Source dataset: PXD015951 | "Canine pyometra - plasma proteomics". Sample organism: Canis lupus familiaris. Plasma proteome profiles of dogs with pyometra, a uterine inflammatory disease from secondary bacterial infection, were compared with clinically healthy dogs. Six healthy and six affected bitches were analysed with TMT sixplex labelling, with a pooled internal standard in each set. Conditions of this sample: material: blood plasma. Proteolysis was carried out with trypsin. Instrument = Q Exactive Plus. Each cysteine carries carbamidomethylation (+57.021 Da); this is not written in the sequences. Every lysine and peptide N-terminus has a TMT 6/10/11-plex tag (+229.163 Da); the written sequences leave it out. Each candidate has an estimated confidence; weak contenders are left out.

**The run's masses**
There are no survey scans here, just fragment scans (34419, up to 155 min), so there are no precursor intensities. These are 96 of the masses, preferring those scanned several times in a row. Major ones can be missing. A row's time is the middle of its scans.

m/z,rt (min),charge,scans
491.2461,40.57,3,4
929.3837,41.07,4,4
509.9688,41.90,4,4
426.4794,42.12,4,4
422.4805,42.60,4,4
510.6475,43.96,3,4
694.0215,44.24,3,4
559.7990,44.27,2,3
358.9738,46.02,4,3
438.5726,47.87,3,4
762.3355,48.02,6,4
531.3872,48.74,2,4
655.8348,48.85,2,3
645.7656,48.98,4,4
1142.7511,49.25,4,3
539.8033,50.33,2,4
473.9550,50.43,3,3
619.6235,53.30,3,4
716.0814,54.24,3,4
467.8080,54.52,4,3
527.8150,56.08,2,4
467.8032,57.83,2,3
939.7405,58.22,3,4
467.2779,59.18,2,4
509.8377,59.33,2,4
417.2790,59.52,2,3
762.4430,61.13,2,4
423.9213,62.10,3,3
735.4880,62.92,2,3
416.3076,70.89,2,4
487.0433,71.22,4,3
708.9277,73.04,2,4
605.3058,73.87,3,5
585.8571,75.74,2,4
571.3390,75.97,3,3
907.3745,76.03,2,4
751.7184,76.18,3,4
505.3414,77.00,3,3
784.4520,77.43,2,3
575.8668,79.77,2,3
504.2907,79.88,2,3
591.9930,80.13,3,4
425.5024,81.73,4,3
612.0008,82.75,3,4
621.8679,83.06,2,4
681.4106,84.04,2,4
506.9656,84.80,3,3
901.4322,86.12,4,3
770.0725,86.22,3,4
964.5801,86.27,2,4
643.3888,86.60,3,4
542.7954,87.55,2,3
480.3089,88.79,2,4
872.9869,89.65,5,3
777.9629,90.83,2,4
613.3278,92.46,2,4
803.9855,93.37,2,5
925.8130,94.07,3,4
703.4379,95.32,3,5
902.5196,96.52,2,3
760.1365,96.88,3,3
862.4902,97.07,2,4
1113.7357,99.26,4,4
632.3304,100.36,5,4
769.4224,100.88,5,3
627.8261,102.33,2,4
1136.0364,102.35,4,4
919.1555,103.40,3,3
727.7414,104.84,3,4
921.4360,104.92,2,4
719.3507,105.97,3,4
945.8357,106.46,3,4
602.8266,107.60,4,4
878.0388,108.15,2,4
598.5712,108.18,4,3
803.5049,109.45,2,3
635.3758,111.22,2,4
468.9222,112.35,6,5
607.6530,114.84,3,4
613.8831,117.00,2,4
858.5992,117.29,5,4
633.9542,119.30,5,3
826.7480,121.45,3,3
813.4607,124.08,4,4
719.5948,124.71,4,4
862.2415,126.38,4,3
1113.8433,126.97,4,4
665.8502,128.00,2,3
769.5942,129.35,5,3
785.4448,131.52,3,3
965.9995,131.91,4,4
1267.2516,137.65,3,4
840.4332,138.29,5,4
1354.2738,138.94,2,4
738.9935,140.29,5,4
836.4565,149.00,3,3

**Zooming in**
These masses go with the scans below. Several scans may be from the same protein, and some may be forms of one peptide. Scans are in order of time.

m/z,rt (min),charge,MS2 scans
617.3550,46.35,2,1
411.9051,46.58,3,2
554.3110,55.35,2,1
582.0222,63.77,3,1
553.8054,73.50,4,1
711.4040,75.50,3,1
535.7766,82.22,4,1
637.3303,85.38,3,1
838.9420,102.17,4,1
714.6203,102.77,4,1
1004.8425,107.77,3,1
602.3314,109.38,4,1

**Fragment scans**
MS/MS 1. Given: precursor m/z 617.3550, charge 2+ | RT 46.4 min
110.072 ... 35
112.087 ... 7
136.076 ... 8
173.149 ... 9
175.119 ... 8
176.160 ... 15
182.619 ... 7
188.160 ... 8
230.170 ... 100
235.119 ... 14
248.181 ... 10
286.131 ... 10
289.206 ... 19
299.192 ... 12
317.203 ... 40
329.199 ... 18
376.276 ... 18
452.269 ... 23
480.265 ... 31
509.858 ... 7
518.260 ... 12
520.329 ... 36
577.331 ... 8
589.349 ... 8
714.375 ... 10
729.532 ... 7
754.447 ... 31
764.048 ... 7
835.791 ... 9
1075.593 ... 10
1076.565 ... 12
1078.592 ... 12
Peptide: SYPHGSK, high
Protein: Complement factor H (CFH, A0A8C0S2A6)
Fragment ions:
110.072 ... 35 "imm H"
112.087 ... 7 "?"
136.076 ... 8 "imm Y"
173.149 ... 9 "?"
175.119 ... 8 "?"
176.160 ... 15 "?"
182.619 ... 7 "?"
188.160 ... 8 "?"
230.170 ... 100 "intact tag"
235.119 ... 14 "internal PH"
248.181 ... 10 "?"
286.131 ... 10 "?"
289.206 ... 19 "a1"
299.192 ... 12 "?"
317.203 ... 40 "b1"
329.199 ... 18 "y4²⁺"
376.276 ... 18 "y1"
452.269 ... 23 "a2"
480.265 ... 31 "b2"
509.858 ... 7 "?"
518.260 ... 12 "?"
520.329 ... 36 "y3"
577.331 ... 8 "?"
589.349 ... 8 "?"
714.375 ... 10 "b4"
729.532 ... 7 "?"
754.447 ... 31 "y5"
764.048 ... 7 "?"
835.791 ... 9 "?"
1075.593 ... 10 "?"
1076.565 ... 12 "?"
1078.592 ... 12 "?"

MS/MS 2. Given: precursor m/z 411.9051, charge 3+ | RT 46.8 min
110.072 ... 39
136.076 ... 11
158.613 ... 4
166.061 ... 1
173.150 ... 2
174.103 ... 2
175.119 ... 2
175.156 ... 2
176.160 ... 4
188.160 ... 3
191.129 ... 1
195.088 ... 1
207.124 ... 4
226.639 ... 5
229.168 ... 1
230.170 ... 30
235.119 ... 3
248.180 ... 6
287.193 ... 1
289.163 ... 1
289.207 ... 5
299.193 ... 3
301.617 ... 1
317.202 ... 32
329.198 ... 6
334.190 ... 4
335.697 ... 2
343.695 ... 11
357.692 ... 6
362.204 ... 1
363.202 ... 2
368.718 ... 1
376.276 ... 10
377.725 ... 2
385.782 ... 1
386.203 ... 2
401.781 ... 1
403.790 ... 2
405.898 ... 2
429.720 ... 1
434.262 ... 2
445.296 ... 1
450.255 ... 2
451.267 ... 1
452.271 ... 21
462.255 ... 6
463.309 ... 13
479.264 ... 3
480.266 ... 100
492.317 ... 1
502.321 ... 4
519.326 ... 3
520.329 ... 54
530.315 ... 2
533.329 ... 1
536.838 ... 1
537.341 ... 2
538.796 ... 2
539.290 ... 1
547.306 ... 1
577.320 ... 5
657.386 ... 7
The same neutral mass as scan 1, in a different charge state and at about the same time. The peaks in common include scan 1's b1, b2, y1, y3 and y4²⁺.
Peptide: SYPHGSK, very high
Protein: Complement factor H (CFH, A0A8C0S2A6)
Fragment ions:
110.072 ... 39 "imm H"
136.076 ... 11 "imm Y"
158.613 ... 4 "?"
166.061 ... 1 "?"
173.150 ... 2 "?"
174.103 ... 2 "?"
175.119 ... 2 "?"
175.156 ... 2 "?"
176.160 ... 4 "?"
188.160 ... 3 "?"
191.129 ... 1 "?"
195.088 ... 1 "internal HG"
207.124 ... 4 "internal PH-CO"
226.639 ... 5 "?"
229.168 ... 1 "?"
230.170 ... 30 "intact tag"
235.119 ... 3 "internal PH"
248.180 ... 6 "?"
287.193 ... 1 "?"
289.163 ... 1 "?"
289.207 ... 5 "a1"
299.193 ... 3 "?"
301.617 ... 1 "?"
317.202 ... 32 "b1"
329.198 ... 6 "y4²⁺"
334.190 ... 4 "?"
335.697 ... 2 "?"
343.695 ... 11 "?"
357.692 ... 6 "b4²⁺"
362.204 ... 1 "?"
363.202 ... 2 "?"
368.718 ... 1 "y5-H2O²⁺"
376.276 ... 10 "y1"
377.725 ... 2 "y5²⁺"
385.782 ... 1 "?"
386.203 ... 2 "b5²⁺"
401.781 ... 1 "?"
403.790 ... 2 "?"
405.898 ... 2 "precursor-H2O³⁺"
429.720 ... 1 "b6²⁺"
434.262 ... 2 "?"
445.296 ... 1 "y2-H2O"
450.255 ... 2 "y6-H2O²⁺"
451.267 ... 1 "?"
452.271 ... 21 "a2"
462.255 ... 6 "b2-H2O"
463.309 ... 13 "y2"
479.264 ... 3 "?"
480.266 ... 100 "b2"
492.317 ... 1 "?"
502.321 ... 4 "y3-H2O"
519.326 ... 3 "?"
520.329 ... 54 "y3"
530.315 ... 2 "?"
533.329 ... 1 "?"
536.838 ... 1 "?"
537.341 ... 2 "?"
538.796 ... 2 "?"
539.290 ... 1 "?"
547.306 ... 1 "?"
577.320 ... 5 "b3"
657.386 ... 7 "y4"

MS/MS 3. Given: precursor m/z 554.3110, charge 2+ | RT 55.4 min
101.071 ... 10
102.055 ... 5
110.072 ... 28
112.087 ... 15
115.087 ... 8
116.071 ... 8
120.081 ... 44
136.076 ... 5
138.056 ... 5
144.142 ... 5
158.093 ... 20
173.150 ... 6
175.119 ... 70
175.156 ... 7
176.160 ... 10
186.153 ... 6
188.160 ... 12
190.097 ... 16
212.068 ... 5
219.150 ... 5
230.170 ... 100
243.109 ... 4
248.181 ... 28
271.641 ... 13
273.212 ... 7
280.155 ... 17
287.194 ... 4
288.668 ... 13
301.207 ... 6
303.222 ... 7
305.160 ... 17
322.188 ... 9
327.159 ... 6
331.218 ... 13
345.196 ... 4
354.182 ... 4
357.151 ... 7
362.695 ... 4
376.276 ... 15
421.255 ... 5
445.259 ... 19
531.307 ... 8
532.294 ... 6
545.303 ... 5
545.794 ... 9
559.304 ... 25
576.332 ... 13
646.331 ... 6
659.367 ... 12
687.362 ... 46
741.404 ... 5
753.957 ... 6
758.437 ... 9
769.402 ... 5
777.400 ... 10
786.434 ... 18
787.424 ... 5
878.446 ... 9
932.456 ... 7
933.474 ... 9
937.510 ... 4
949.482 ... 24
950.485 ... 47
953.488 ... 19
Peptide: TNNQVFR, very high
Protein: Complement factor H (CFH, A0A8C0S2A6)
Fragment ions:
101.071 ... 10 "imm Q"
102.055 ... 5 "?"
110.072 ... 28 "?"
112.087 ... 15 "imm R-NH3"
115.087 ... 8 "?"
116.071 ... 8 "?"
120.081 ... 44 "imm F"
136.076 ... 5 "?"
138.056 ... 5 "?"
144.142 ... 5 "?"
158.093 ... 20 "y1-NH3"
173.150 ... 6 "?"
175.119 ... 70 "y1"
175.156 ... 7 "?"
176.160 ... 10 "?"
186.153 ... 6 "?"
188.160 ... 12 "?"
190.097 ... 16 "?"
212.068 ... 5 "?"
219.150 ... 5 "?"
230.170 ... 100 "intact tag"
243.109 ... 4 "?"
248.181 ... 28 "?"
271.641 ... 13 "?"
273.212 ... 7 "?"
280.155 ... 17 "?"
287.194 ... 4 "?"
288.668 ... 13 "?"
301.207 ... 6 "?"
303.222 ... 7 "a1"
305.160 ... 17 "y2-NH3"
322.188 ... 9 "y2"
327.159 ... 6 "?"
331.218 ... 13 "b1"
345.196 ... 4 "?"
354.182 ... 4 "?"
357.151 ... 7 "internal NNQ"
362.695 ... 4 "?"
376.276 ... 15 "?"
421.255 ... 5 "y3"
445.259 ... 19 "b2"
531.307 ... 8 "a3"
532.294 ... 6 "?"
545.303 ... 5 "precursor-H2O²⁺"
545.794 ... 9 "precursor-NH3²⁺"
559.304 ... 25 "b3"
576.332 ... 13 "?"
646.331 ... 6 "y5-NH3"
659.367 ... 12 "a4"
687.362 ... 46 "b4"
741.404 ... 5 "?"
753.957 ... 6 "?"
758.437 ... 9 "a5"
769.402 ... 5 "b5-NH3"
777.400 ... 10 "y6"
786.434 ... 18 "b5"
787.424 ... 5 "?"
878.446 ... 9 "?"
932.456 ... 7 "?"
933.474 ... 9 "?"
937.510 ... 4 "?"
949.482 ... 24 "?"
950.485 ... 47 "?"
953.488 ... 19 "?"

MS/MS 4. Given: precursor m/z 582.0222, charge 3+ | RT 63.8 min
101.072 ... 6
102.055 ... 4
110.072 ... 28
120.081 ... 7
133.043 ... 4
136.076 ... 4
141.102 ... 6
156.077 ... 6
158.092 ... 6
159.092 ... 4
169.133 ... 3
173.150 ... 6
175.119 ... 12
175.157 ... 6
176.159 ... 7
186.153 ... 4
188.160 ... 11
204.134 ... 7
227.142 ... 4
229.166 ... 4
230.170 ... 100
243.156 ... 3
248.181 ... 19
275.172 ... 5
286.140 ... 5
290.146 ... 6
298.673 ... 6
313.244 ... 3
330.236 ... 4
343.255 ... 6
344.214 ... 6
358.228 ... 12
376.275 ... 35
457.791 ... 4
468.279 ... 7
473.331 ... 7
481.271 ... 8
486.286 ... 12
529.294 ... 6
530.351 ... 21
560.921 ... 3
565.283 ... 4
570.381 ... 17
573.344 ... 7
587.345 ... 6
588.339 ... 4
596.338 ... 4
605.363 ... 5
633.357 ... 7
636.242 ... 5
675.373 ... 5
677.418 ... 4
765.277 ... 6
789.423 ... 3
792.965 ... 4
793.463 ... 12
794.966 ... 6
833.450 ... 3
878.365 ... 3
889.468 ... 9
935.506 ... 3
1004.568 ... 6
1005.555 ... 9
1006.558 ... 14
Peptide: NGQWTKPPK picked at isotope +1, low
Protein: Complement factor H (CFH, A0A8C0S2A6), if the peptide is right
Fragment ions:
101.072 ... 6 "imm Q"
102.055 ... 4 "?"
110.072 ... 28 "?"
120.081 ... 7 "?"
133.043 ... 4 "?"
136.076 ... 4 "?"
141.102 ... 6 "?"
156.077 ... 6 "?"
158.092 ... 6 "?"
159.092 ... 4 "imm W"
169.133 ... 3 "?"
173.150 ... 6 "?"
175.119 ... 12 "?"
175.157 ... 6 "?"
176.159 ... 7 "?"
186.153 ... 4 "?"
188.160 ... 11 "?"
204.134 ... 7 "?"
227.142 ... 4 "?"
229.166 ... 4 "?"
230.170 ... 100 "intact tag"
243.156 ... 3 "?"
248.181 ... 19 "?"
275.172 ... 5 "?"
286.140 ... 5 "?"
290.146 ... 6 "?"
298.673 ... 6 "?"
313.244 ... 3 "?"
330.236 ... 4 "?"
343.255 ... 6 "?"
344.214 ... 6 "b1"
358.228 ... 12 "?"
376.275 ... 35 "y1"
457.791 ... 4 "?"
468.279 ... 7 "?"
473.331 ... 7 "y2"
481.271 ... 8 "?"
486.286 ... 12 "?"
529.294 ... 6 "b3"
530.351 ... 21 "?"
560.921 ... 3 "?"
565.283 ... 4 "?"
570.381 ... 17 "y3"
573.344 ... 7 "?"
587.345 ... 6 "b6²⁺"
588.339 ... 4 "?"
596.338 ... 4 "?"
605.363 ... 5 "?"
633.357 ... 7 "?"
636.242 ... 5 "?"
675.373 ... 5 "?"
677.418 ... 4 "?"
765.277 ... 6 "?"
789.423 ... 3 "?"
792.965 ... 4 "?"
793.463 ... 12 "?"
794.966 ... 6 "?"
833.450 ... 3 "?"
878.365 ... 3 "?"
889.468 ... 9 "?"
935.506 ... 3 "?"
1004.568 ... 6 "?"
1005.555 ... 9 "?"
1006.558 ... 14 "?"

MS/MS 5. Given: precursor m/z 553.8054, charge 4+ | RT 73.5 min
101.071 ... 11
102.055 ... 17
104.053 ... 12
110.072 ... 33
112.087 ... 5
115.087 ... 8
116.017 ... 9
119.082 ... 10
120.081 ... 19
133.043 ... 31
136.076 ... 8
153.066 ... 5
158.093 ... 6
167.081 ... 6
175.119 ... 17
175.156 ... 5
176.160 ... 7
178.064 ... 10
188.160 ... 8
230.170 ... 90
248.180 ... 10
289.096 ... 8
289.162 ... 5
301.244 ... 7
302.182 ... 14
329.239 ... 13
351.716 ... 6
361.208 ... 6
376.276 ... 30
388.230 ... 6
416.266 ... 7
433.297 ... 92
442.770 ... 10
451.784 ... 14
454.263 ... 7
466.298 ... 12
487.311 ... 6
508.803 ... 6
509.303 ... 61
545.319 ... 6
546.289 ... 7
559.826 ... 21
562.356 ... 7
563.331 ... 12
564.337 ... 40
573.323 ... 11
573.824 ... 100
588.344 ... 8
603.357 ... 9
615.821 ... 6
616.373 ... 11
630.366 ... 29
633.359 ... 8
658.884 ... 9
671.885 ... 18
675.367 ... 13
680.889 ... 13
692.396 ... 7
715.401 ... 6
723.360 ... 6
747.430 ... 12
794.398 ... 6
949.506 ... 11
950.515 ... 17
Peptide: VSEKDEITCQMGK, very high
Protein: Complement factor H (CFH, A0A8C0S2A6)
Fragment ions:
101.071 ... 11 "imm Q"
102.055 ... 17 "imm E"
104.053 ... 12 "imm M"
110.072 ... 33 "?"
112.087 ... 5 "?"
115.087 ... 8 "?"
116.017 ... 9 "?"
119.082 ... 10 "?"
120.081 ... 19 "?"
133.043 ... 31 "imm C(cam)"
136.076 ... 8 "?"
153.066 ... 5 "?"
158.093 ... 6 "?"
167.081 ... 6 "?"
175.119 ... 17 "?"
175.156 ... 5 "?"
176.160 ... 7 "?"
178.064 ... 10 "?"
188.160 ... 8 "?"
230.170 ... 90 "intact tag"
248.180 ... 10 "?"
289.096 ... 8 "internal CQ"
289.162 ... 5 "?"
301.244 ... 7 "a1"
302.182 ... 14 "?"
329.239 ... 13 "b1"
351.716 ... 6 "?"
361.208 ... 6 "?"
376.276 ... 30 "y1"
388.230 ... 6 "?"
416.266 ... 7 "b2"
433.297 ... 92 "y2"
442.770 ... 10 "?"
451.784 ... 14 "b4²⁺"
454.263 ... 7 "?"
466.298 ... 12 "?"
487.311 ... 6 "internal EK"
508.803 ... 6 "?"
509.303 ... 61 "b5²⁺"
545.319 ... 6 "b3"
546.289 ... 7 "?"
559.826 ... 21 "?"
562.356 ... 7 "?"
563.331 ... 12 "?"
564.337 ... 40 "y3"
573.323 ... 11 "?"
573.824 ... 100 "b6²⁺"
588.344 ... 8 "?"
603.357 ... 9 "?"
615.821 ... 6 "?"
616.373 ... 11 "?"
630.366 ... 29 "b7²⁺"
633.359 ... 8 "?"
658.884 ... 9 "?"
671.885 ... 18 "b8-H2O²⁺"
675.367 ... 13 "y4-NH3"
680.889 ... 13 "b8²⁺"
692.396 ... 7 "y4"
715.401 ... 6 "?"
723.360 ... 6 "?"
747.430 ... 12 "?"
794.398 ... 6 "?"
949.506 ... 11 "?"
950.515 ... 17 "?"
Another precursor seems to contribute: VHHVLSPEGTEACFQLR [z=4] - y1 175.119, b2 466.298, y4 563.331, b3 603.357, y5 723.360, y6 794.398

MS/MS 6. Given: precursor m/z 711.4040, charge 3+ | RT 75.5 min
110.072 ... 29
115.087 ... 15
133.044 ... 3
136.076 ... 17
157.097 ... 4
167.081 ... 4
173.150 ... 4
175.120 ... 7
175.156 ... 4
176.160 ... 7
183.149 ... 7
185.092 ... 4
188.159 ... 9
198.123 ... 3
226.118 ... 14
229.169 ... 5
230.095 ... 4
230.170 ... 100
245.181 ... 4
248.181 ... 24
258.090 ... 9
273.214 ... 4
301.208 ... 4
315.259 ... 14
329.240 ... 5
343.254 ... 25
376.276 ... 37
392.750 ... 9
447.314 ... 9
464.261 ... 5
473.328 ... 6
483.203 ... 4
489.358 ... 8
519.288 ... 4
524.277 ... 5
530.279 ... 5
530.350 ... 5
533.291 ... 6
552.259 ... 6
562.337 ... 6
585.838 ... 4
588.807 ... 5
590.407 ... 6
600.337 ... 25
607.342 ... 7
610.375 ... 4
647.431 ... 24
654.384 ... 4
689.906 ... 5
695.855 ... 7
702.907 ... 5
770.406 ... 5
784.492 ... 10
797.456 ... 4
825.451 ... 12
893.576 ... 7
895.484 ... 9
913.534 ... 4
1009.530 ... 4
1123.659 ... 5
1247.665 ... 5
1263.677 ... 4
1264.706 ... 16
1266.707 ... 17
Peptide: IPCPQPSPIEHGTIK, very high
Protein: Complement factor H (CFH, A0A8C0S2A6)
Fragment ions:
110.072 ... 29 "imm H"
115.087 ... 15 "?"
133.044 ... 3 "imm C(cam)"
136.076 ... 17 "?"
157.097 ... 4 "?"
167.081 ... 4 "?"
173.150 ... 4 "?"
175.120 ... 7 "?"
175.156 ... 4 "?"
176.160 ... 7 "?"
183.149 ... 7 "?"
185.092 ... 4 "?"
188.159 ... 9 "?"
198.123 ... 3 "?"
226.118 ... 14 "?"
229.169 ... 5 "?"
230.095 ... 4 "?"
230.170 ... 100 "intact tag"
245.181 ... 4 "y2²⁺"
248.181 ... 24 "?"
258.090 ... 9 "?"
273.214 ... 4 "?"
301.208 ... 4 "?"
315.259 ... 14 "a1"
329.240 ... 5 "?"
343.254 ... 25 "b1"
376.276 ... 37 "y1"
392.750 ... 9 "y5²⁺"
447.314 ... 9 "?"
464.261 ... 5 "?"
473.328 ... 6 "?"
483.203 ... 4 "internal PCPQ"
489.358 ... 8 "y2"
519.288 ... 4 "?"
524.277 ... 5 "?"
530.279 ... 5 "?"
530.350 ... 5 "?"
533.291 ... 6 "?"
552.259 ... 6 "?"
562.337 ... 6 "y8²⁺"
585.838 ... 4 "?"
588.807 ... 5 "?"
590.407 ... 6 "y3"
600.337 ... 25 "b3"
607.342 ... 7 "?"
610.375 ... 4 "?"
647.431 ... 24 "y4"
654.384 ... 4 "y10²⁺"
689.906 ... 5 "?"
695.855 ... 7 "?"
702.907 ... 5 "?"
770.406 ... 5 "?"
784.492 ... 10 "y5"
797.456 ... 4 "a5"
825.451 ... 12 "b5"
893.576 ... 7 "?"
895.484 ... 9 "y14²⁺"
913.534 ... 4 "y6"
1009.530 ... 4 "b7"
1123.659 ... 5 "y8"
1247.665 ... 5 "?"
1263.677 ... 4 "?"
1264.706 ... 16 "?"
1266.707 ... 17 "?"

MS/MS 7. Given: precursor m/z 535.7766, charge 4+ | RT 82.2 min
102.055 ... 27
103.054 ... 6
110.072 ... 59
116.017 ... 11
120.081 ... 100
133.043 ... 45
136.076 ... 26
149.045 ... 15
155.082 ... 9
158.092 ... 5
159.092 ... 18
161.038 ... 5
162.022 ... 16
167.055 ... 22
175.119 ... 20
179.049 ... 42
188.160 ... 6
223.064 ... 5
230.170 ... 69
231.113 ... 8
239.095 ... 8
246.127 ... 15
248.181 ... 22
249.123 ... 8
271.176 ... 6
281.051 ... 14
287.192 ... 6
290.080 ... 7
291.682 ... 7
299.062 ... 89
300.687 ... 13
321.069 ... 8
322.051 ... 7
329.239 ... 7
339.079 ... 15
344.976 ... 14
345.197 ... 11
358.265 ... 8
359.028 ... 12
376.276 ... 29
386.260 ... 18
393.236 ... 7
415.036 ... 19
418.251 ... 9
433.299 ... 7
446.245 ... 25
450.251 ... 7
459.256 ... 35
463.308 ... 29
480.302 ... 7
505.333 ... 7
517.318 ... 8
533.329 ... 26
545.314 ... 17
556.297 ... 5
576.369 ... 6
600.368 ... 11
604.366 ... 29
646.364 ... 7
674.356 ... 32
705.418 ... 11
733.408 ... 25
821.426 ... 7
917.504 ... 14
Peptide: DTVEFECIPGYHSK, very high
Protein: Complement factor H (CFH, A0A8C0S2A6)
Fragment ions:
102.055 ... 27 "imm E"
103.054 ... 6 "?"
110.072 ... 59 "imm H"
116.017 ... 11 "?"
120.081 ... 100 "imm F"
133.043 ... 45 "imm C(cam)"
136.076 ... 26 "imm Y"
149.045 ... 15 "?"
155.082 ... 9 "?"
158.092 ... 5 "?"
159.092 ... 18 "?"
161.038 ... 5 "?"
162.022 ... 16 "?"
167.055 ... 22 "?"
175.119 ... 20 "?"
179.049 ... 42 "?"
188.160 ... 6 "?"
223.064 ... 5 "?"
230.170 ... 69 "intact tag"
231.113 ... 8 "?"
239.095 ... 8 "?"
246.127 ... 15 "?"
248.181 ... 22 "?"
249.123 ... 8 "?"
271.176 ... 6 "?"
281.051 ... 14 "?"
287.192 ... 6 "?"
290.080 ... 7 "?"
291.682 ... 7 "y3-H2O²⁺"
299.062 ... 89 "?"
300.687 ... 13 "y3²⁺"
321.069 ... 8 "?"
322.051 ... 7 "?"
329.239 ... 7 "?"
339.079 ... 15 "?"
344.976 ... 14 "?"
345.197 ... 11 "b1"
358.265 ... 8 "y1-H2O"
359.028 ... 12 "?"
376.276 ... 29 "y1"
386.260 ... 18 "?"
393.236 ... 7 "?"
415.036 ... 19 "?"
418.251 ... 9 "a2"
433.299 ... 7 "?"
446.245 ... 25 "b2"
450.251 ... 7 "y6-H2O²⁺"
459.256 ... 35 "y6²⁺"
463.308 ... 29 "y2"
480.302 ... 7 "?"
505.333 ... 7 "?"
517.318 ... 8 "a3"
533.329 ... 26 "?"
545.314 ... 17 "b3"
556.297 ... 5 "?"
576.369 ... 6 "?"
600.368 ... 11 "y3"
604.366 ... 29 "?"
646.364 ... 7 "a4"
674.356 ... 32 "b4"
705.418 ... 11 "?"
733.408 ... 25 "?"
821.426 ... 7 "b5"
917.504 ... 14 "y6"

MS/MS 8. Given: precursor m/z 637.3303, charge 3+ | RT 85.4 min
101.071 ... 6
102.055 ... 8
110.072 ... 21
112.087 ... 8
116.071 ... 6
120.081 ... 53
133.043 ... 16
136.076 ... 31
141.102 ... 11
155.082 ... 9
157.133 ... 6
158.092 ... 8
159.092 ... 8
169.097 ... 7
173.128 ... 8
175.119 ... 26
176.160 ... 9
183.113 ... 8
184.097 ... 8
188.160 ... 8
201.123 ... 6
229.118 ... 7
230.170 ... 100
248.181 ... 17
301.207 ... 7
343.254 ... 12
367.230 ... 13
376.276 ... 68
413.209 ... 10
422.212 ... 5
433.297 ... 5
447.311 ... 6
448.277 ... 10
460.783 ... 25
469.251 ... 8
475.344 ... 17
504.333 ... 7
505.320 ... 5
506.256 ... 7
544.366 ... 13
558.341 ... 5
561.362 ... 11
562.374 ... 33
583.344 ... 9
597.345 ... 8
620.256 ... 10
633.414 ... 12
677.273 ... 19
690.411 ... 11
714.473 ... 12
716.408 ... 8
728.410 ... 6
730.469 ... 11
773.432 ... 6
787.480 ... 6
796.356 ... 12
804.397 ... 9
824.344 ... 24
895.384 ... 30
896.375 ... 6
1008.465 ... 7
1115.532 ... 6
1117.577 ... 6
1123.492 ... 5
Peptide: CDDGFAIDGPASVK, very high
Protein: Complement factor H (CFH, A0A8C0S2A6)
Fragment ions:
101.071 ... 6 "?"
102.055 ... 8 "?"
110.072 ... 21 "?"
112.087 ... 8 "?"
116.071 ... 6 "?"
120.081 ... 53 "imm F"
133.043 ... 16 "imm C(cam)"
136.076 ... 31 "?"
141.102 ... 11 "?"
155.082 ... 9 "?"
157.133 ... 6 "?"
158.092 ... 8 "?"
159.092 ... 8 "?"
169.097 ... 7 "?"
173.128 ... 8 "?"
175.119 ... 26 "?"
176.160 ... 9 "?"
183.113 ... 8 "?"
184.097 ... 8 "?"
188.160 ... 8 "?"
201.123 ... 6 "?"
229.118 ... 7 "?"
230.170 ... 100 "intact tag"
248.181 ... 17 "?"
301.207 ... 7 "?"
343.254 ... 12 "?"
367.230 ... 13 "?"
376.276 ... 68 "y1"
413.209 ... 10 "?"
422.212 ... 5 "?"
433.297 ... 5 "?"
447.311 ... 6 "?"
448.277 ... 10 "?"
460.783 ... 25 "?"
469.251 ... 8 "?"
475.344 ... 17 "y2"
504.333 ... 7 "?"
505.320 ... 5 "?"
506.256 ... 7 "?"
544.366 ... 13 "y3-H2O"
558.341 ... 5 "?"
561.362 ... 11 "?"
562.374 ... 33 "y3"
583.344 ... 9 "?"
597.345 ... 8 "?"
620.256 ... 10 "b3"
633.414 ... 12 "y4"
677.273 ... 19 "b4"
690.411 ... 11 "?"
714.473 ... 12 "?"
716.408 ... 8 "?"
728.410 ... 6 "?"
730.469 ... 11 "y5"
773.432 ... 6 "?"
787.480 ... 6 "y6"
796.356 ... 12 "?"
804.397 ... 9 "?"
824.344 ... 24 "b5"
895.384 ... 30 "b6"
896.375 ... 6 "?"
1008.465 ... 7 "b7"
1115.532 ... 6 "?"
1117.577 ... 6 "?"
1123.492 ... 5 "b8"

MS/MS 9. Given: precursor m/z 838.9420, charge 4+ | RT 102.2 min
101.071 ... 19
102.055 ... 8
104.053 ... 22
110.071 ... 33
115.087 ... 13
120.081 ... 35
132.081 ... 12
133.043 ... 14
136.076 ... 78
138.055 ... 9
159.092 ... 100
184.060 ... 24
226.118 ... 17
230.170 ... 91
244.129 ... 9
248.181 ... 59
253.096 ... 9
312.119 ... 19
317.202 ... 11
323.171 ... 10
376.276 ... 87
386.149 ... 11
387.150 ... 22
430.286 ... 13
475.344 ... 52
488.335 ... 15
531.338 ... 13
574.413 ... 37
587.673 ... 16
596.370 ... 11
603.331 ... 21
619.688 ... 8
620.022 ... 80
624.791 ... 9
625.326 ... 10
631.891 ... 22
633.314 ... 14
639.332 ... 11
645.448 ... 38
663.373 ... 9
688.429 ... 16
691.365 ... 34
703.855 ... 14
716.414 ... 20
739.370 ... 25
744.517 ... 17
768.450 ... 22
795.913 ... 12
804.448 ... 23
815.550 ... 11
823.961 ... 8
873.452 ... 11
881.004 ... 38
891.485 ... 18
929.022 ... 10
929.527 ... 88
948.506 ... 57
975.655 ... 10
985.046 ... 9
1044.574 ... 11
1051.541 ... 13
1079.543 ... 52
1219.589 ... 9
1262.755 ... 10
Peptide: SITCISGMWTEPPQCIATDELKK, high
Protein: Complement factor H (CFH, A0A8C0S2A6)
Fragment ions:
101.071 ... 19 "imm Q"
102.055 ... 8 "imm E"
104.053 ... 22 "imm M"
110.071 ... 33 "?"
115.087 ... 13 "?"
120.081 ... 35 "?"
132.081 ... 12 "?"
133.043 ... 14 "imm C(cam)"
136.076 ... 78 "?"
138.055 ... 9 "?"
159.092 ... 100 "imm W"
184.060 ... 24 "?"
226.118 ... 17 "internal PQ"
230.170 ... 91 "intact tag"
244.129 ... 9 "?"
248.181 ... 59 "?"
253.096 ... 9 "?"
312.119 ... 19 "?"
317.202 ... 11 "b1"
323.171 ... 10 "internal PPQ"
376.276 ... 87 "y1"
386.149 ... 11 "internal PQC"
387.150 ... 22 "?"
430.286 ... 13 "b2"
475.344 ... 52 "?"
488.335 ... 15 "y4²⁺"
531.338 ... 13 "b3"
574.413 ... 37 "?"
587.673 ... 16 "y11³⁺"
596.370 ... 11 "y6²⁺"
603.331 ... 21 "?"
619.688 ... 8 "?"
620.022 ... 80 "y12³⁺"
624.791 ... 9 "?"
625.326 ... 10 "?"
631.891 ... 22 "y7²⁺"
633.314 ... 14 "?"
639.332 ... 11 "?"
645.448 ... 38 "?"
663.373 ... 9 "a4"
688.429 ... 16 "y8²⁺"
691.365 ... 34 "b4"
703.855 ... 14 "?"
716.414 ... 20 "?"
739.370 ... 25 "?"
744.517 ... 17 "?"
768.450 ... 22 "y9²⁺"
795.913 ... 12 "?"
804.448 ... 23 "b5"
815.550 ... 11 "?"
823.961 ... 8 "y10-NH3²⁺"
873.452 ... 11 "?"
881.004 ... 38 "y11²⁺"
891.485 ... 18 "b6"
929.022 ... 10 "?"
929.527 ... 88 "y12²⁺"
948.506 ... 57 "b7"
975.655 ... 10 "y4"
985.046 ... 9 "y13-H2O²⁺"
1044.574 ... 11 "y14²⁺"
1051.541 ... 13 "a8"
1079.543 ... 52 "b8"
1219.589 ... 9 "?"
1262.755 ... 10 "y7"

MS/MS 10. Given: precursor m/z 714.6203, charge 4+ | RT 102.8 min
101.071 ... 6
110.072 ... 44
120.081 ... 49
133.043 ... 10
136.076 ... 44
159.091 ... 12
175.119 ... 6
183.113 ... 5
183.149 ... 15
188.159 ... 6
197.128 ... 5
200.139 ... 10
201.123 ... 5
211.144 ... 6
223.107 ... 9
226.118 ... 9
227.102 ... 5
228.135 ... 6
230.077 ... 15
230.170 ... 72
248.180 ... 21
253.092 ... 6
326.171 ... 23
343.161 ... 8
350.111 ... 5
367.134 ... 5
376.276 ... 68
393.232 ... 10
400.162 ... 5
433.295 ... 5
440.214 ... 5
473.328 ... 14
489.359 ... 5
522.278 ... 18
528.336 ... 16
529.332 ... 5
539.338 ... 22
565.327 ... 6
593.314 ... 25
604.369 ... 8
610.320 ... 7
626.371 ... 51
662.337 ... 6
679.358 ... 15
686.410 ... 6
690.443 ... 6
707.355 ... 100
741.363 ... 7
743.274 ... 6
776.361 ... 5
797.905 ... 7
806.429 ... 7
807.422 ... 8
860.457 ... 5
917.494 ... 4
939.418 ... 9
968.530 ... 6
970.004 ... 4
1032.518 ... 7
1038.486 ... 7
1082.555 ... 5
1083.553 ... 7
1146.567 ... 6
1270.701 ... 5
Peptide: YEANPLDNIIFDHNDNISYK picked at isotope +2, very high
Protein: Complement factor H (CFH, A0A8C0S2A6)
Fragment ions:
101.071 ... 6 "?"
110.072 ... 44 "imm H"
120.081 ... 49 "imm F"
133.043 ... 10 "?"
136.076 ... 44 "imm Y"
159.091 ... 12 "?"
175.119 ... 6 "?"
183.113 ... 5 "internal IS-H2O"
183.149 ... 15 "internal PL-CO"
188.159 ... 6 "?"
197.128 ... 5 "?"
200.139 ... 10 "internal NI-CO"
201.123 ... 5 "internal IS"
211.144 ... 6 "internal PL"
223.107 ... 9 "?"
226.118 ... 9 "?"
227.102 ... 5 "?"
228.135 ... 6 "internal NI"
230.077 ... 15 "internal DN"
230.170 ... 72 "intact tag"
248.180 ... 21 "?"
253.092 ... 6 "internal DH"
326.171 ... 23 "internal PLD"
343.161 ... 8 "internal LDN"
350.111 ... 5 "?"
367.134 ... 5 "internal DHN"
376.276 ... 68 "y1"
393.232 ... 10 "b1"
400.162 ... 5 "internal FDH"
433.295 ... 5 "?"
440.214 ... 5 "internal NPLD"
473.328 ... 14 "?"
489.359 ... 5 "?"
522.278 ... 18 "b2"
528.336 ... 16 "?"
529.332 ... 5 "?"
539.338 ... 22 "y2"
565.327 ... 6 "a3"
593.314 ... 25 "b3"
604.369 ... 8 "?"
610.320 ... 7 "y8²⁺"
626.371 ... 51 "y3"
662.337 ... 6 "?"
679.358 ... 15 "a4"
686.410 ... 6 "?"
690.443 ... 6 "?"
707.355 ... 100 "b4"
741.363 ... 7 "y10²⁺"
743.274 ... 6 "?"
776.361 ... 5 "?"
797.905 ... 7 "y11²⁺"
806.429 ... 7 "?"
807.422 ... 8 "?"
860.457 ... 5 "?"
917.494 ... 4 "b6"
939.418 ... 9 "?"
968.530 ... 6 "y6"
970.004 ... 4 "?"
1032.518 ... 7 "b7"
1038.486 ... 7 "?"
1082.555 ... 5 "y7"
1083.553 ... 7 "y7 iso1"
1146.567 ... 6 "b8"
1270.701 ... 5 "?"

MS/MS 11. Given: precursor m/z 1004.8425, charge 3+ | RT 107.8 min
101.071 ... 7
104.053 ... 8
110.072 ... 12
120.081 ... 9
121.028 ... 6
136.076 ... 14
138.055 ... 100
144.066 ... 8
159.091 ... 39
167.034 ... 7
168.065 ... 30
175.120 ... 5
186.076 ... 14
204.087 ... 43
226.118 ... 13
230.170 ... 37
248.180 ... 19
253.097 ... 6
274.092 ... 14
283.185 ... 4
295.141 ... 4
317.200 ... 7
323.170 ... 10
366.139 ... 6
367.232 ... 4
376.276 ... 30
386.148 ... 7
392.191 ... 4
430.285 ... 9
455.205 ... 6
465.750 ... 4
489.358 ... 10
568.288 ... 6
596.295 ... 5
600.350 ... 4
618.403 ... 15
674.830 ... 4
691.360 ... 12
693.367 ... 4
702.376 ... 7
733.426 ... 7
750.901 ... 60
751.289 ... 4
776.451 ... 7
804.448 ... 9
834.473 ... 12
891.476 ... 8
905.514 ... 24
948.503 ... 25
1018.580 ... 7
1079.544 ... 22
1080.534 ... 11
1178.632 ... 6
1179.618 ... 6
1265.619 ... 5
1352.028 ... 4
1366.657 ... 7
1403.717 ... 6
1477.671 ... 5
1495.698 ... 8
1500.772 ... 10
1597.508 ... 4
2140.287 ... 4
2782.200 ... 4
Peptide: SITCISGMWTEP[+15.9949]PQCIATDELK picked at isotope +1, high; alternatively SITCISGMW[+15.9949]TEPPQCIATDELK picked at isotope +1, very low
Same sequence; the site is what is uncertain.
Protein: Complement factor H (CFH, A0A8C0S2A6)
Fragment ions, assuming the first:
101.071 ... 7 "imm Q"
104.053 ... 8 "imm M"
110.072 ... 12 "?"
120.081 ... 9 "?"
121.028 ... 6 "?"
136.076 ... 14 "?"
138.055 ... 100 "?"
144.066 ... 8 "?"
159.091 ... 39 "imm W"
167.034 ... 7 "?"
168.065 ... 30 "?"
175.120 ... 5 "?"
186.076 ... 14 "?"
204.087 ... 43 "?"
226.118 ... 13 "?"
230.170 ... 37 "intact tag"
248.180 ... 19 "?"
253.097 ... 6 "?"
274.092 ... 14 "?"
283.185 ... 4 "?"
295.141 ... 4 "?"
317.200 ... 7 "b1"
323.170 ... 10 "?"
366.139 ... 6 "?"
367.232 ... 4 "?"
376.276 ... 30 "y1"
386.148 ... 7 "internal PQC"
392.191 ... 4 "?"
430.285 ... 9 "b2"
455.205 ... 6 "?"
465.750 ... 4 "?"
489.358 ... 10 "y2"
568.288 ... 6 "?"
596.295 ... 5 "?"
600.350 ... 4 "?"
618.403 ... 15 "y3"
674.830 ... 4 "?"
691.360 ... 12 "b4"
693.367 ... 4 "y10-H2O²⁺"
702.376 ... 7 "y10²⁺"
733.426 ... 7 "y4"
750.901 ... 60 "?"
751.289 ... 4 "?"
776.451 ... 7 "a5"
804.448 ... 9 "b5"
834.473 ... 12 "y5"
891.476 ... 8 "b6"
905.514 ... 24 "y6"
948.503 ... 25 "b7"
1018.580 ... 7 "y7"
1079.544 ... 22 "b8"
1080.534 ... 11 "?"
1178.632 ... 6 "y8"
1179.618 ... 6 "?"
1265.619 ... 5 "b9"
1352.028 ... 4 "?"
1366.657 ... 7 "b10"
1403.717 ... 6 "y10"
1477.671 ... 5 "?"
1495.698 ... 8 "b11"
1500.772 ... 10 "?"
1597.508 ... 4 "?"
2140.287 ... 4 "?"
2782.200 ... 4 "?"

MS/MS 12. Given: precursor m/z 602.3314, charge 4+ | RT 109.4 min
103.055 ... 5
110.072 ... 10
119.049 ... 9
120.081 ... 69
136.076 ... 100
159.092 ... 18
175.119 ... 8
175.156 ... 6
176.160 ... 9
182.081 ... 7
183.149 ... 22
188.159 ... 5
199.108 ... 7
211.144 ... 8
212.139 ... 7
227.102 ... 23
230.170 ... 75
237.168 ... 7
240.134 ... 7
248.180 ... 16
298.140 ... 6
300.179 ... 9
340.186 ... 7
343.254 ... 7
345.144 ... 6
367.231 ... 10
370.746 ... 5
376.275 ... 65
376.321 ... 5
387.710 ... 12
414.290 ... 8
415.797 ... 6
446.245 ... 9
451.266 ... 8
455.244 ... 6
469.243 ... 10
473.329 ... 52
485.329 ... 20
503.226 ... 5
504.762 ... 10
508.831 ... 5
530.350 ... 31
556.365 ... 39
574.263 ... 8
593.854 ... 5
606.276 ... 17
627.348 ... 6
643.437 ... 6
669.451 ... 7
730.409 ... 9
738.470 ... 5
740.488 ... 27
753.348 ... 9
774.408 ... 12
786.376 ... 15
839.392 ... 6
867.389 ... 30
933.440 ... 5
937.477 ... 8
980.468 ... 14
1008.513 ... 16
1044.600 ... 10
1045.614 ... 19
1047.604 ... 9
Peptide: TDCFNLPSFGNAIPIGPK, very high
Protein: Complement factor H (CFH, A0A8C0S2A6)
Fragment ions:
103.055 ... 5 "?"
110.072 ... 10 "?"
119.049 ... 9 "?"
120.081 ... 69 "imm F"
136.076 ... 100 "?"
159.092 ... 18 "?"
175.119 ... 8 "?"
175.156 ... 6 "?"
176.160 ... 9 "?"
182.081 ... 7 "?"
183.149 ... 22 "?"
188.159 ... 5 "?"
199.108 ... 7 "?"
211.144 ... 8 "?"
212.139 ... 7 "?"
227.102 ... 23 "?"
230.170 ... 75 "intact tag"
237.168 ... 7 "y2²⁺"
240.134 ... 7 "?"
248.180 ... 16 "?"
298.140 ... 6 "?"
300.179 ... 9 "?"
340.186 ... 7 "?"
343.254 ... 7 "?"
345.144 ... 6 "?"
367.231 ... 10 "?"
370.746 ... 5 "y5²⁺"
376.275 ... 65 "y1"
376.321 ... 5 "?"
387.710 ... 12 "?"
414.290 ... 8 "?"
415.797 ... 6 "?"
446.245 ... 9 "b2"
451.266 ... 8 "?"
455.244 ... 6 "?"
469.243 ... 10 "?"
473.329 ... 52 "y2"
485.329 ... 20 "?"
503.226 ... 5 "internal PSFGN"
504.762 ... 10 "?"
508.831 ... 5 "?"
530.350 ... 31 "y3"
556.365 ... 39 "?"
574.263 ... 8 "internal PSFGNA"
593.854 ... 5 "?"
606.276 ... 17 "b3"
627.348 ... 6 "?"
643.437 ... 6 "y4"
669.451 ... 7 "?"
730.409 ... 9 "?"
738.470 ... 5 "?"
740.488 ... 27 "y5"
753.348 ... 9 "b4"
774.408 ... 12 "?"
786.376 ... 15 "?"
839.392 ... 6 "a5"
867.389 ... 30 "b5"
933.440 ... 5 "?"
937.477 ... 8 "?"
980.468 ... 14 "b6"
1008.513 ... 16 "?"
1044.600 ... 10 "?"
1045.614 ... 19 "?"
1047.604 ... 9 "?"

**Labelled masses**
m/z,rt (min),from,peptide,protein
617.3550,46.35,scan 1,SYPHGSK,CFH
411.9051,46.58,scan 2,SYPHGSK,CFH
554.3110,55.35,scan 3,TNNQVFR,CFH
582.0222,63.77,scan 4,NGQWTKPPK picked at isotope +1 (uncertain),"CFH, if the peptide is right"
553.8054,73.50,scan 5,VSEKDEITCQMGK,CFH
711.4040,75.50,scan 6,IPCPQPSPIEHGTIK,CFH
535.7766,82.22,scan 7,DTVEFECIPGYHSK,CFH
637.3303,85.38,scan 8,CDDGFAIDGPASVK,CFH
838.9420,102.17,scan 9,SITCISGMWTEPPQCIATDELKK,CFH
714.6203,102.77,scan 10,YEANPLDNIIFDHNDNISYK picked at isotope +2,CFH
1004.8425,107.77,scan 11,SITCISGMWTEP[+15.9949]PQCIATDELK picked at isotope +1 (site uncertain),CFH
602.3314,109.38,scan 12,TDCFNLPSFGNAIPIGPK,CFH

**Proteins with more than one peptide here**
- Scans 1, 2, 3, 5, 6, 7, 8, 9, 10, 11 and 12: 10 peptides of Complement factor H (CFH, A0A8C0S2A6). These scans cover residues 727-749, 757-776, 864-878, 894-900, 911-923, 964-977, 992-1009 and 1199-1219 of its 1233 residues. Scan 4 may belong here too.